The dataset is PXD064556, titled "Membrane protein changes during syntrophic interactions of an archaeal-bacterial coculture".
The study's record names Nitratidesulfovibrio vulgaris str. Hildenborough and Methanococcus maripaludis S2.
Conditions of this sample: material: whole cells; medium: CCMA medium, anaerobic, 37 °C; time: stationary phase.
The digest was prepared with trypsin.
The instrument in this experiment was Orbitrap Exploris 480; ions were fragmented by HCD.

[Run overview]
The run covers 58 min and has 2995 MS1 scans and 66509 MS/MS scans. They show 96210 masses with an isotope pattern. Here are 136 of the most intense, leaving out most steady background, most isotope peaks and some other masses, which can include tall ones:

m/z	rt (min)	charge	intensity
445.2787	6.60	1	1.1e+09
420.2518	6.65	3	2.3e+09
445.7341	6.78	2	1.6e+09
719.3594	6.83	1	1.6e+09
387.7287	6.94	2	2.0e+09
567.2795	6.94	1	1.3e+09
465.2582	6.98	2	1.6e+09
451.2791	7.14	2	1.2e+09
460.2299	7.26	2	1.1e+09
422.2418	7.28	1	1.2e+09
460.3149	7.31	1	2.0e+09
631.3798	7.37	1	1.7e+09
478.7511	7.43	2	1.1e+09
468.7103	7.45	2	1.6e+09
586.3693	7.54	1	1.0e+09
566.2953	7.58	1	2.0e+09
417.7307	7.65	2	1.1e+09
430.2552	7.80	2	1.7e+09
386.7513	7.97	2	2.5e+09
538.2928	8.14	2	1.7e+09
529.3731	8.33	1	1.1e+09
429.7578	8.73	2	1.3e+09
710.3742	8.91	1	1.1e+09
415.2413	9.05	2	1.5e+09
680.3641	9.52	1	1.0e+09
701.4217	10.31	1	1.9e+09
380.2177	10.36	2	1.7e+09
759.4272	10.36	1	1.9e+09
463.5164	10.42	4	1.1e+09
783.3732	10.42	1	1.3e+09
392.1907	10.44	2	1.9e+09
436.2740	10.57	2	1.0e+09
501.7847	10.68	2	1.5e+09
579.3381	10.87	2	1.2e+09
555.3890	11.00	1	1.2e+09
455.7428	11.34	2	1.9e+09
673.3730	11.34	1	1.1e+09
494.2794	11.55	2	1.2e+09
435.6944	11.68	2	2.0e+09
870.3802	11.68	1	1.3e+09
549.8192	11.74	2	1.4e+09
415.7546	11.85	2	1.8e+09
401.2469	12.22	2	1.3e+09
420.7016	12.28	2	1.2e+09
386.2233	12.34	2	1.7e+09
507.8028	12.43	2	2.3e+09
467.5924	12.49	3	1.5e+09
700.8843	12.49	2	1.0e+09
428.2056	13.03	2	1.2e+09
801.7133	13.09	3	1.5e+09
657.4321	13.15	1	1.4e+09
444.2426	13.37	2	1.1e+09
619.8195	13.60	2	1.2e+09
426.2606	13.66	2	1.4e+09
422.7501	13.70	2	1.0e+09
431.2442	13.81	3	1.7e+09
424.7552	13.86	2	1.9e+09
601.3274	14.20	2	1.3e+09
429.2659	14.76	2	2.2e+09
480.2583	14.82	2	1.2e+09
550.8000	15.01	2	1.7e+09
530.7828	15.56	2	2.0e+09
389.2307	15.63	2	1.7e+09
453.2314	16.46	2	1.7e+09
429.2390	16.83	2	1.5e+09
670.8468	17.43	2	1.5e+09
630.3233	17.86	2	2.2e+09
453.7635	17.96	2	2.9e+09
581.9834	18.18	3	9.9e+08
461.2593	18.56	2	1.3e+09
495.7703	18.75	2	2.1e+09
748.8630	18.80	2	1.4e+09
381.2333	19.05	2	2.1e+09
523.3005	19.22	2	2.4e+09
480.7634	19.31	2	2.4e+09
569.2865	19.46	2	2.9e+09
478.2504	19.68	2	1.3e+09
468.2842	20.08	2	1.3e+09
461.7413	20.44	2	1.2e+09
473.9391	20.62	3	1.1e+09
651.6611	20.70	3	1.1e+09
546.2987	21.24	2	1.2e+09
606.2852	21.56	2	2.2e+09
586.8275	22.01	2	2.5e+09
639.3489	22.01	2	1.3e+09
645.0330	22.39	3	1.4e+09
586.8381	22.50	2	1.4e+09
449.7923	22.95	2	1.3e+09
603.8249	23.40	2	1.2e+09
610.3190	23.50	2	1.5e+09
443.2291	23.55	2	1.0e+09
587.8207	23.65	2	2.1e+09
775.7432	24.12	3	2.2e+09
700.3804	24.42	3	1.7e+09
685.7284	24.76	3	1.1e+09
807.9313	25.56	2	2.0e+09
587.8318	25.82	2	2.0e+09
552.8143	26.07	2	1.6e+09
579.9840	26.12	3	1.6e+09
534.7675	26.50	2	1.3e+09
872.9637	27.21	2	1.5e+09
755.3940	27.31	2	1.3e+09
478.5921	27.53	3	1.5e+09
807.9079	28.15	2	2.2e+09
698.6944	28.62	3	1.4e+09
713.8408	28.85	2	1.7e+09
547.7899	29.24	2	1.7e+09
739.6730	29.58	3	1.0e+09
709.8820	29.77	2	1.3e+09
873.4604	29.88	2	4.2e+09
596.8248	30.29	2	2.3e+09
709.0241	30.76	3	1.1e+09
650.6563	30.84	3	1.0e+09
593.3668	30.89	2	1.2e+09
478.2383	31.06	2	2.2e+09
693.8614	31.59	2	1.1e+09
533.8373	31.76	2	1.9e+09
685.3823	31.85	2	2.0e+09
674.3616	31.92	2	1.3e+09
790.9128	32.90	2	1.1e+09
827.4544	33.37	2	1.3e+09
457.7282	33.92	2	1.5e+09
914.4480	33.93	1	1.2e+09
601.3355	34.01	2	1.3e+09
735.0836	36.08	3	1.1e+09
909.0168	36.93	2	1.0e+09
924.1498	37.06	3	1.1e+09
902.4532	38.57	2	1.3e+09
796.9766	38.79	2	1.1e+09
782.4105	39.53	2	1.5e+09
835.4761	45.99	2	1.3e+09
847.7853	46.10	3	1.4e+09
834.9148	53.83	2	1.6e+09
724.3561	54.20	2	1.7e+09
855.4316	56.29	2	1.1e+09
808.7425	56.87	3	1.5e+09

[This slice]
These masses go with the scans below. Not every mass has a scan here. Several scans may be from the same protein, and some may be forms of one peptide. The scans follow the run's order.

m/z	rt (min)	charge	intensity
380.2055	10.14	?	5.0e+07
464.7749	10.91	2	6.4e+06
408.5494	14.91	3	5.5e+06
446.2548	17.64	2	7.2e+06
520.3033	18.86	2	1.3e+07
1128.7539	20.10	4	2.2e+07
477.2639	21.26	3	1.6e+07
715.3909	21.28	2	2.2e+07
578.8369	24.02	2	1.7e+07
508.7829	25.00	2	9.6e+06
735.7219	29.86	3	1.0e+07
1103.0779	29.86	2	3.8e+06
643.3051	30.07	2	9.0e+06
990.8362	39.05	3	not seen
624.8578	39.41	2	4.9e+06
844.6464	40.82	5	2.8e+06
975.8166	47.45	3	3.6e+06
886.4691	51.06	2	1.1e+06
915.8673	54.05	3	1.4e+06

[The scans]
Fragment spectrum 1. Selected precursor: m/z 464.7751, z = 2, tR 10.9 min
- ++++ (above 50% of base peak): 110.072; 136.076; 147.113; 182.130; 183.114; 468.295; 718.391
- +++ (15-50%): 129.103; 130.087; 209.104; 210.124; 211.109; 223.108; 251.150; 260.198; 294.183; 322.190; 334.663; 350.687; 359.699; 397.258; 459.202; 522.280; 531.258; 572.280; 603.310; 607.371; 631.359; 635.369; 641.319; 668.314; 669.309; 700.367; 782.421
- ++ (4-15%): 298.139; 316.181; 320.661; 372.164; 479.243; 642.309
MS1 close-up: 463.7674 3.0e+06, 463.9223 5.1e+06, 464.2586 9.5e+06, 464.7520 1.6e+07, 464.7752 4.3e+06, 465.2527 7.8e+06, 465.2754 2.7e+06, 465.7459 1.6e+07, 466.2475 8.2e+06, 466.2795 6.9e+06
Fragment assignments:
147.113 y(1) +K
294.183 y(2) +F
522.280 b(4)
635.369 b(5) +L
129.103 y(1)-H2O
130.087 y(1)-NH3
607.371 a(5)
110.072 imm(H)
Interpretation: IRDHLFK
Probability: 0.50
Not ruled out: something unlisted (0.50)
From: RNA polymerase sigma factor (DVU_1584, Q72BQ0, Nitratidesulfovibrio vulgaris), if the peptide is right

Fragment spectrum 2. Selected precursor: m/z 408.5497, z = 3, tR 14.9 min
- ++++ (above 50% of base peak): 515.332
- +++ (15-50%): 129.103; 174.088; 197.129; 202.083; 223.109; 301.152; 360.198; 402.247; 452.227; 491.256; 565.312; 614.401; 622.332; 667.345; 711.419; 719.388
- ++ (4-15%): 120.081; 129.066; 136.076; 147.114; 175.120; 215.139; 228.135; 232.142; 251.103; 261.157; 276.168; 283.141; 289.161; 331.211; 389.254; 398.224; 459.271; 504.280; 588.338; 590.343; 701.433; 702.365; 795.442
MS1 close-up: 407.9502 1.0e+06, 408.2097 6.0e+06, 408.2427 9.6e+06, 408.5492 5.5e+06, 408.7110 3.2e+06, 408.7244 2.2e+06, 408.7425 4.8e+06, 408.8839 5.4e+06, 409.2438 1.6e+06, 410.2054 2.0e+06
Fragment assignments:
175.120 y(1) +R
276.168 y(2) +T
389.254 y(3) +I
504.280 y(4) +D
667.345 y(5) +Y
795.442 y(6) +K
398.224 y(6)++
491.256 y(8)++ +GE
215.139 a(2)
136.076 imm(Y)
Interpretation: EIGEKYDITR
Probability: 0.99
From: RNA polymerase sigma factor (DVU_1584, Q72BQ0, Nitratidesulfovibrio vulgaris)
Probable second peptide in the scan: NSVLAVGR, charge 2, m/z 408.24; its peaks: b(2) 202.083, y(2) 232.142, b(3) 301.152, y(3) 331.211, y(4) 402.247, y(5) 515.332, y(6) 614.401, y(7) 701.433

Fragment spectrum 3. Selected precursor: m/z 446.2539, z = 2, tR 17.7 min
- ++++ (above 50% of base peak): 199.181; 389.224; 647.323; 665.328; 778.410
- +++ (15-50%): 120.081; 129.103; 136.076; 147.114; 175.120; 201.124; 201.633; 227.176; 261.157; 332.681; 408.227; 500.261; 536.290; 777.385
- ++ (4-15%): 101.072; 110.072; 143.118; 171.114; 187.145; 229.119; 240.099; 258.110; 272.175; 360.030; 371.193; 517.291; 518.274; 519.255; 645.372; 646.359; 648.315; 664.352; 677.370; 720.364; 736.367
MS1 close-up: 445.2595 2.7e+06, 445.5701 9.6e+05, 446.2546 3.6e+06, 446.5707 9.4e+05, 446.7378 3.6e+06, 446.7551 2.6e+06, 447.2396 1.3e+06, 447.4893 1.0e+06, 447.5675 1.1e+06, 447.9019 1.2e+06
Fragment assignments:
147.114 y(1) +K
261.157 y(2) +N
408.227 y(3) +F
536.290 y(4) +Q
665.328 y(5) +E
778.410 y(6) +L
227.176 b(2) +IL
129.103 y(1)-H2O
518.274 y(4)-H2O
519.255 y(4)-NH3
647.323 y(5)-H2O
199.181 a(2)
240.099 int. EQ-H2O
258.110 int. EQ
371.193 int. LEQ
101.072 imm(Q)
120.081 imm(F)
Interpretation: ILEQFNK
Probability: 0.99
From: Chemotaxis protein CheY (cheY, Q6LYQ5, Methanococcus maripaludis)

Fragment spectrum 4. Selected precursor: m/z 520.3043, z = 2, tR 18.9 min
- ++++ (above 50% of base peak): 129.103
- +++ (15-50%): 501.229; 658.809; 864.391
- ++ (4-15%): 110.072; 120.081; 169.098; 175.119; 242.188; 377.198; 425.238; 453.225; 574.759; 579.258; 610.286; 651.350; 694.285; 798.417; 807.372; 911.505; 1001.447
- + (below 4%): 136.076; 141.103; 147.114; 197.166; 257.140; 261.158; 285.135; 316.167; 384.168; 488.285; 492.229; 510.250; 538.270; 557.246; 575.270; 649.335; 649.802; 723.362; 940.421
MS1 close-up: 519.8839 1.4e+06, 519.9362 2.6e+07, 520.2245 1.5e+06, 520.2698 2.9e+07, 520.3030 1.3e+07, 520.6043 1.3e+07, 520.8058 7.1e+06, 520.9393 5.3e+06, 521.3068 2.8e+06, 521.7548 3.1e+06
Fragment assignments:
147.114 y(1) +K
261.158 y(2) +N
488.285 y(4) +NL
651.350 y(5) +Y
798.417 y(6) +F
911.505 y(7) +L
242.188 b(2) +KL
129.103 y(1)-H2O
649.335 b(5)-NH3
120.081 imm(F)
136.076 imm(Y)
Interpretation: KLFYNLNK
Probability: 0.90
From: RNA polymerase sigma factor (DVU_1584, Q72BQ0, Nitratidesulfovibrio vulgaris)
Probable second peptide in the scan: IKPAFHGLDSDMAR, charge 3, m/z 519.94; its peaks: y(1) 175.119, y(3) 377.198, y(4) 492.229, y(5) 579.258, y(6) 694.285, y(7) 807.372, y(8) 864.391, y(9) 1001.447

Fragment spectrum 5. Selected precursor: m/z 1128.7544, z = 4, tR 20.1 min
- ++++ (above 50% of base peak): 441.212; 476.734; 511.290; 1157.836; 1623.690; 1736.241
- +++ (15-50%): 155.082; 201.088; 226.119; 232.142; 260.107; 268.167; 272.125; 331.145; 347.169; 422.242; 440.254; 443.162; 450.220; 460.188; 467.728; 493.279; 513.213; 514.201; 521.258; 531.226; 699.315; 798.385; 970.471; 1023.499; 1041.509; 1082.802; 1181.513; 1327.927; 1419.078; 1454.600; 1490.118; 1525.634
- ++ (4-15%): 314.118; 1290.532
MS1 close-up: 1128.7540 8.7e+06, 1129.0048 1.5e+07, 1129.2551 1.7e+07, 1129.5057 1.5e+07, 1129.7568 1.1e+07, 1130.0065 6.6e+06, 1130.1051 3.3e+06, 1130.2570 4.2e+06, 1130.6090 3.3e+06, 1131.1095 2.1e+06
Fragment assignments: -
Interpretation: no peptide assigned

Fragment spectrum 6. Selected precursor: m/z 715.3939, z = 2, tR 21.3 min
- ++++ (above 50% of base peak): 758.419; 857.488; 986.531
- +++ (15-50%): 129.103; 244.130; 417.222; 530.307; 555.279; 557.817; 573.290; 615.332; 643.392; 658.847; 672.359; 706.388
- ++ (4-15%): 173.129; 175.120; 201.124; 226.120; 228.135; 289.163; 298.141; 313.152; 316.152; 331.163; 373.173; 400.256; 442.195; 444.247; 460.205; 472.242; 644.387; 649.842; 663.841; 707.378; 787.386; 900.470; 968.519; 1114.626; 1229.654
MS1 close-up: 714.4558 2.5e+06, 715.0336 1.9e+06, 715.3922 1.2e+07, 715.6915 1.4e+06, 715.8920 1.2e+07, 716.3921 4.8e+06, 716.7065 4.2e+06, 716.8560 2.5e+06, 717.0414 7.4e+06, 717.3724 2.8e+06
Fragment assignments:
175.120 y(1) +R
289.163 y(2) +N
417.222 y(3) +Q
530.307 y(4) +L
643.392 y(5) +I
758.419 y(6) +D
857.488 y(7) +V
986.531 y(8) +E
1114.626 y(9) +K
557.817 y(9)++
1229.654 y(10) +D
615.332 y(10)++
658.847 y(11)++ +S
201.124 b(2) +LS
316.152 b(3) +D
444.247 b(4) +K
573.290 b(5) +E
672.359 b(6) +V
787.386 b(7) +D
900.470 b(8) +I
968.519 y(8)-H2O
649.842 y(11)-H2O++
298.141 b(3)-H2O
555.279 b(5)-H2O
173.129 a(2)
706.388 precursor-H2O++
244.130 int. DK
313.152 int. SDK-H2O
331.163 int. SDK
373.173 int. DKE
460.205 int. SDKE
472.242 int. DKEV
Interpretation: LSDKEVDILQNR
Probability: 0.99
From: RNA polymerase sigma factor (DVU_1584, Q72BQ0, Nitratidesulfovibrio vulgaris)

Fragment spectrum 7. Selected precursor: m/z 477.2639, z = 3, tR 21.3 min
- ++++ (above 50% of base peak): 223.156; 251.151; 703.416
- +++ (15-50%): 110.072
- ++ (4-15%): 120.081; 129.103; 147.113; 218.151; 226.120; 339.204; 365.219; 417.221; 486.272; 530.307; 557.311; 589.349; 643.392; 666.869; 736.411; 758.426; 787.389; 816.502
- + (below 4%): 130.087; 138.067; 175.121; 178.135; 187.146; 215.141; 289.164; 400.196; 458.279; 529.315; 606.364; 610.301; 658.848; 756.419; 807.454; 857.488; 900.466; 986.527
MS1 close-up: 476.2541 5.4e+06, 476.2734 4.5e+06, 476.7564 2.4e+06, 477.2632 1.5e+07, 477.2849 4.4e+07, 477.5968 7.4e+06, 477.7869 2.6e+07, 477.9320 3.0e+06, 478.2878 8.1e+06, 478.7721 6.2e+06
Same neutral mass as scan 6, in a different charge state and at about the same time. The peaks in common include scan 6's y(2), y(3), y(4), y(5), y(6), y(7), y(8) and y(11)++.
Fragment assignments:
175.121 y(1) +R
289.164 y(2) +N
417.221 y(3) +Q
530.307 y(4) +L
643.392 y(5) +I
758.426 y(6) +D
857.488 y(7) +V
986.527 y(8) +E
658.848 y(11)++ +SDK
787.389 b(7)
900.466 b(8) +I
400.196 y(3)-NH3
Interpretation: LSDKEVDILQNR
Probability: 0.90
From: RNA polymerase sigma factor (DVU_1584, Q72BQ0, Nitratidesulfovibrio vulgaris)
Probable second peptide in the scan: HLPQIFAK, charge 2, m/z 477.28; its peaks: y(1) 147.113, y(2) 218.151, b(2) 251.151, y(3) 365.219, b(5) 589.349, y(5) 606.364, y(6) 703.416, b(7) 807.454, y(7) 816.502

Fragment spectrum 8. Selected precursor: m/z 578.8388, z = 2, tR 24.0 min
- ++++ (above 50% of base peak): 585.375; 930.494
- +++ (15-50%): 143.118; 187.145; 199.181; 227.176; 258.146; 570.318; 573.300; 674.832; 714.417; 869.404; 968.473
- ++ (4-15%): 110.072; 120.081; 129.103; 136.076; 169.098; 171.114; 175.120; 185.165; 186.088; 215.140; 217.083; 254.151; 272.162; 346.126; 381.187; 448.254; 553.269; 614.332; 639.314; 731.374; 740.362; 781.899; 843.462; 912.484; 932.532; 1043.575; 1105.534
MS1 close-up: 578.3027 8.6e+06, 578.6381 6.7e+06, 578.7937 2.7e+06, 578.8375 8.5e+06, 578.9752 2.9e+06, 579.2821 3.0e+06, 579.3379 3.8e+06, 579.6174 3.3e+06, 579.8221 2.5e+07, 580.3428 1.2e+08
Fragment assignments:
175.120 y(1) +R
585.375 y(5)
714.417 y(6) +E
843.462 y(7) +E
930.494 y(8) +S
1043.575 y(9) +L
227.176 b(2) +LL
912.484 y(8)-H2O
199.181 a(2)
570.318 precursor-NH3++
187.145 int. TL-CO
215.140 int. TL
217.083 int. SE
346.126 int. SEE
Interpretation: LLSEEPVTLR
Probability: 0.99
From: RNA polymerase sigma factor (DVU_1584, Q72BQ0, Nitratidesulfovibrio vulgaris)
Probable second peptide in the scan: GITIATAHVEYETATR, charge 3, m/z 578.30; its peaks: b(2) 171.114, b(3) 272.162, y(4) 448.254, y(6) 740.362, y(7) 869.404, y(8) 968.473, y(9) 1105.534

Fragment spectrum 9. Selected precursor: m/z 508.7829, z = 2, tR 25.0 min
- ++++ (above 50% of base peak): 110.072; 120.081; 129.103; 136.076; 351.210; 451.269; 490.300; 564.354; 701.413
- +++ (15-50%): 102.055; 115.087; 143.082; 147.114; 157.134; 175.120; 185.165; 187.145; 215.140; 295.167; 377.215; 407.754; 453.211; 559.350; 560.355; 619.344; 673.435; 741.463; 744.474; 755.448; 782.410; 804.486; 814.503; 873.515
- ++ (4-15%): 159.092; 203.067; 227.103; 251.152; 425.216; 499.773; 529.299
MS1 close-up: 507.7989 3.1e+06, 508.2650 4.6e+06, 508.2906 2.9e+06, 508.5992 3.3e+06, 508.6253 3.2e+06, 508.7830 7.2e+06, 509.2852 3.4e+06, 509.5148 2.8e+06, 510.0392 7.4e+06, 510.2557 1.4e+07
Fragment assignments:
175.120 y(1) +R
451.269 y(3) +YL
564.354 y(4) +L
701.413 y(5) +H
351.210 y(5)++
814.503 y(6) +L
407.754 y(6)++
203.067 b(2) +DS
453.211 b(4) +LH
425.216 a(4)
499.773 precursor-H2O++
251.152 int. LH
110.072 imm(H)
136.076 imm(Y)
Interpretation: DSLHLYLR
Probability: 0.99
From: RNA polymerase sigma factor (DVU_1584, Q72BQ0, Nitratidesulfovibrio vulgaris)

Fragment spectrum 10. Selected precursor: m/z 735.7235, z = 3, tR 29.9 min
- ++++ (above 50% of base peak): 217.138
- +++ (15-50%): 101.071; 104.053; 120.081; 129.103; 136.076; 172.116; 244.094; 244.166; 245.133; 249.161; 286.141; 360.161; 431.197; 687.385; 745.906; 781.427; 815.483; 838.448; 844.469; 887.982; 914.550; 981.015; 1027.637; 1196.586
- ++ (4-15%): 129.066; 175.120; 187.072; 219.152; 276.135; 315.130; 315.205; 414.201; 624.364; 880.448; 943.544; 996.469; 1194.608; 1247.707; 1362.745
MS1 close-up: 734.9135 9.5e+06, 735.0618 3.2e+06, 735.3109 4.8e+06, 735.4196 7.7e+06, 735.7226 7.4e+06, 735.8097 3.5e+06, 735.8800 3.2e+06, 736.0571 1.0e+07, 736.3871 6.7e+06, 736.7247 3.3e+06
Fragment assignments:
244.166 y(2) +PK
315.205 y(3) +A
687.385 y(6) +PFQ
815.483 y(7) +K
914.550 y(8) +V
1027.637 y(9) +I
624.364 y(11)++ +GY
1362.745 y(12) +D
745.906 y(14)++ +GA
781.427 y(15)++ +A
838.448 y(16)++ +N
887.982 y(17)++ +V
981.015 y(19)++ +DA
245.133 b(2) +MI
360.161 b(3) +D
431.197 b(4) +A
129.103 y(1)-H2O
217.138 a(2)
129.066 int. AG
187.072 int. DA
244.094 int. GAD
276.135 int. FQ
286.141 int. DAV
315.130 int. AGAD
101.071 imm(Q)
104.053 imm(M)
120.081 imm(F)
136.076 imm(Y)
Interpretation: MIDAVNAGADGYIVKPFQAPK
Probability: 0.99
From: Chemotaxis protein CheY (cheY, Q6LYQ5, Methanococcus maripaludis)

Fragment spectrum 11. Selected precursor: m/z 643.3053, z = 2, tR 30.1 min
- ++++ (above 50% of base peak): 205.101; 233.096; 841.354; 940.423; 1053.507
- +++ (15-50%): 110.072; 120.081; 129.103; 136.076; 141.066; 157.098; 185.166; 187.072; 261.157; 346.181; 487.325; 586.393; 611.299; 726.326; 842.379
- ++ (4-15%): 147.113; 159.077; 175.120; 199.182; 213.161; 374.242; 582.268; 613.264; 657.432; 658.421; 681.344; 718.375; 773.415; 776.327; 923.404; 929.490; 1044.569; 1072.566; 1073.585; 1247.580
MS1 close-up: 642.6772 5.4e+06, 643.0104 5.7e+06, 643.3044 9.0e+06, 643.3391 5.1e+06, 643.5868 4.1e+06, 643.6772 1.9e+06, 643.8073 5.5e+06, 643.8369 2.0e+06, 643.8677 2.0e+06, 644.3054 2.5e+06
Fragment assignments:
175.120 y(1) +R
611.299 y(5)
726.326 y(6) +D
841.354 y(7) +D
940.423 y(8) +V
1053.507 y(9) +I
233.096 b(2) +TM
346.181 b(3) +I
923.404 y(8)-NH3
205.101 a(2)
141.066 int. SA-H2O
159.077 int. SA
185.166 int. IV-CO
213.161 int. IV
120.081 imm(F)
Interpretation: TMIVDDSAFMR
Probability: 0.99
From: Chemotaxis protein CheY (cheY, Q6LYQ5, Methanococcus maripaludis)

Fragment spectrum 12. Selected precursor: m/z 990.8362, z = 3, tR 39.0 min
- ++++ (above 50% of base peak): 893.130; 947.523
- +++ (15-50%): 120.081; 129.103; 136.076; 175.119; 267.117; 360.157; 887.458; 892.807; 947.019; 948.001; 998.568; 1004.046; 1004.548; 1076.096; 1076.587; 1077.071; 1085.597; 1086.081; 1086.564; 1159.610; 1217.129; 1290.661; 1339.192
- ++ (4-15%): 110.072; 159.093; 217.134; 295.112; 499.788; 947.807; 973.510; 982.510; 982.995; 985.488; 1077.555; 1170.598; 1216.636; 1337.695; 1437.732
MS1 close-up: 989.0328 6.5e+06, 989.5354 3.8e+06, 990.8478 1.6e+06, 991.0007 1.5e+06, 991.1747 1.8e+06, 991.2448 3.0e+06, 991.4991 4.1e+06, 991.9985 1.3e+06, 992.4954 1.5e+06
Fragment assignments: -
Interpretation: unknown

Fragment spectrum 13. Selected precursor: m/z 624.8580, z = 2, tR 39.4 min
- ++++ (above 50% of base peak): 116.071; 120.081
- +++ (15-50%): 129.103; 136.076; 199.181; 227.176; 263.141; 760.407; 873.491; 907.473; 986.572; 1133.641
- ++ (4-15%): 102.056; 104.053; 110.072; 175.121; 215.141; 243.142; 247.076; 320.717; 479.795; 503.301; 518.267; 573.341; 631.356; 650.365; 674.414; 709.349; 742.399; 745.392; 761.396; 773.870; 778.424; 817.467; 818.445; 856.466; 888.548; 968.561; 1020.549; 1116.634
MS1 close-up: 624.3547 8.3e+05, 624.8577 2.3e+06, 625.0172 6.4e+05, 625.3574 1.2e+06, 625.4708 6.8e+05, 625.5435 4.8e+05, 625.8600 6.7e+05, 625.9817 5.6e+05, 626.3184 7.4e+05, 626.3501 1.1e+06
Fragment assignments:
116.071 y(1) +P
263.141 y(2) +F
227.176 b(2) +IL
745.392 b(6)
873.491 b(7) +K
986.572 b(8) +L
1133.641 b(9) +F
856.466 b(7)-NH3
968.561 b(8)-H2O
199.181 a(2)
503.301 int. FNKL
518.267 int. LEQF
102.056 imm(E)
120.081 imm(F)
Interpretation: ILEQFNKLFP
Probability: 0.99
From: Chemotaxis protein CheY (cheY, Q6LYQ5, Methanococcus maripaludis)

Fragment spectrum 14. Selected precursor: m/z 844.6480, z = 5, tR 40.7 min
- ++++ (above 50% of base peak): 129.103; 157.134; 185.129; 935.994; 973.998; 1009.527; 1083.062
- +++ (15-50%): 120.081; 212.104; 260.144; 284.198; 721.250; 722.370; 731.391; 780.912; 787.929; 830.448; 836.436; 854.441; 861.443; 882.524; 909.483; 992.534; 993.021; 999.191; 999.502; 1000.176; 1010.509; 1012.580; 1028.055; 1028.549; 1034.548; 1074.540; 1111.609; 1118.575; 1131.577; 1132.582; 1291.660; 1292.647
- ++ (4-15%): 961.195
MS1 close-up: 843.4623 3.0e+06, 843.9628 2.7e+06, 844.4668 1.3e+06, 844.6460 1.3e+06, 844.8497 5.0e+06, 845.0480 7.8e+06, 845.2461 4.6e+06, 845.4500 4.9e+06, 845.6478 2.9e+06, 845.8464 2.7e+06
Fragment assignments: -
Interpretation: none found

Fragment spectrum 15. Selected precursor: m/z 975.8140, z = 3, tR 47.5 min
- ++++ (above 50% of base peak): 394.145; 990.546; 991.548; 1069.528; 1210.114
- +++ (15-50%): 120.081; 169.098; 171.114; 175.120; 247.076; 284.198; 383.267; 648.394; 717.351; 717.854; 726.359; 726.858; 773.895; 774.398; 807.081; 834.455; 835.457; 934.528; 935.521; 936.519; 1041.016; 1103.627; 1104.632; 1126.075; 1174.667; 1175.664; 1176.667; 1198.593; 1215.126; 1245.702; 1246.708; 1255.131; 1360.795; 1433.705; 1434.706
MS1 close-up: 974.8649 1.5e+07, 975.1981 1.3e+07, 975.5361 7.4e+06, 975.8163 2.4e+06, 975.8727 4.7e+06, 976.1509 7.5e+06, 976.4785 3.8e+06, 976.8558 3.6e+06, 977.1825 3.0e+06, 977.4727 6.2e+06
Fragment assignments:
175.120 y(1) +R
1041.016 y(19)++
1069.528 y(20)++ +G
1126.075 y(21)++ +L
1210.114 y(23)++ +PA
247.076 b(2) +MD
394.145 b(3) +F
1255.131 b(24)++
717.351 y(6)-NH3
120.081 imm(F)
Interpretation: MDFLPALGPGIEDALSNHEIASMVQNR
Probability: 0.90
From: RNA polymerase sigma factor (DVU_1584, Q72BQ0, Nitratidesulfovibrio vulgaris)
Probable second peptide in the scan: AVLVLGHMNPDTDSIIAAIGVADLMTKR, charge 3, m/z 974.53; its peaks: b(2) 171.114, b(3) 284.198, b(4) 383.267, y(5) 648.394, y(7) 834.455, b(9) 935.521, y(9) 990.546, y(10) 1103.627, y(11) 1174.667, y(12) 1245.702

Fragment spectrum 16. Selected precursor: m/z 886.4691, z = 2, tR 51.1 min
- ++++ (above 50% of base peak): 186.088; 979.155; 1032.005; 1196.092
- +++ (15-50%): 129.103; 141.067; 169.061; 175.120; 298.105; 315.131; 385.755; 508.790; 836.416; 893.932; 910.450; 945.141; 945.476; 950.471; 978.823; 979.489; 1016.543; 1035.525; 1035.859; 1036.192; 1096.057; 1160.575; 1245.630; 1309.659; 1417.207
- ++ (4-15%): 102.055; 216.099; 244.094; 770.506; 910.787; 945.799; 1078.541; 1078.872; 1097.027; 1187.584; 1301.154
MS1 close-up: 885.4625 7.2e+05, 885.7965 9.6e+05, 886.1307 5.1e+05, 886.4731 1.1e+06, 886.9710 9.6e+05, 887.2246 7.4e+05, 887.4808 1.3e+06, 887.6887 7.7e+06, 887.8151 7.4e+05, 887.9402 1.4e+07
Fragment assignments: -
Interpretation: no peptide assigned

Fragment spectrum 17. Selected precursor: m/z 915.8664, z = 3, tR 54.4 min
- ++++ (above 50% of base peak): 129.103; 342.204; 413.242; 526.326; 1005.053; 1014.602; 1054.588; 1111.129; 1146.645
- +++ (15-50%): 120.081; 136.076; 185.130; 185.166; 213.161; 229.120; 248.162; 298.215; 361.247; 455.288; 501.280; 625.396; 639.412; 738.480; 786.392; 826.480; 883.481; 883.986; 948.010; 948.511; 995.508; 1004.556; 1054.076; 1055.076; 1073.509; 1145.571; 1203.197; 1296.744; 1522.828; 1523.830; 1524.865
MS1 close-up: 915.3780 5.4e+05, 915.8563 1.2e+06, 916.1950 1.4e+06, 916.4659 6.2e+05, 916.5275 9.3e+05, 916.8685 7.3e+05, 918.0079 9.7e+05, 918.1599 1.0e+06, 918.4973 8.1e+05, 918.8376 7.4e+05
Fragment assignments: -
Interpretation: none found

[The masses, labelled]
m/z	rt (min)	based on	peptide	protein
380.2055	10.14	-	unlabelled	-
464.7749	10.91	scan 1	IRDHLFK (uncertain)	RNA polymerase sigma factor (Q72BQ0), if the peptide is right
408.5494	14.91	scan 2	EIGEKYDITR	RNA polymerase sigma factor (Q72BQ0)
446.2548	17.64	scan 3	ILEQFNK	cheY
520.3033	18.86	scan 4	KLFYNLNK	RNA polymerase sigma factor (Q72BQ0)
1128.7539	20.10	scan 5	unlabelled	-
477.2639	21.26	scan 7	LSDKEVDILQNR	RNA polymerase sigma factor (Q72BQ0)
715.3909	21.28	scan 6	LSDKEVDILQNR	RNA polymerase sigma factor (Q72BQ0)
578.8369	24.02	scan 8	LLSEEPVTLR	RNA polymerase sigma factor (Q72BQ0)
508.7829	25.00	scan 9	DSLHLYLR	RNA polymerase sigma factor (Q72BQ0)
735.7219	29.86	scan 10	MIDAVNAGADGYIVKPFQAPK	cheY
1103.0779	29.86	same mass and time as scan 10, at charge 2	MIDAVNAGADGYIVKPFQAPK	cheY
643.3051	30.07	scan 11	TMIVDDSAFMR	cheY
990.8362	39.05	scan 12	unlabelled	-
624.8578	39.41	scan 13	ILEQFNKLFP	cheY
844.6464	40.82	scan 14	unlabelled	-
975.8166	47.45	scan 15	MDFLPALGPGIEDALSNHEIASMVQNR	RNA polymerase sigma factor (Q72BQ0)
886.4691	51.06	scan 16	unlabelled	-
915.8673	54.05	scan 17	unlabelled	-

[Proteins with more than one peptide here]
- Scans 2, 4, 6, 7, 8, 9 and 15: 6 peptides of RNA polymerase sigma factor (DVU_1584, Q72BQ0, Nitratidesulfovibrio vulgaris). These scans cover residues 75-82, 196-203, 259-285 and 293-324 of its 356 residues. Scan 1 may belong here too.
- Scans 3, 10, 11 and 13: 4 peptides of Chemotaxis protein CheY (cheY, Q6LYQ5, Methanococcus maripaludis). These scans cover residues 7-17 and 93-123 of its 123 residues.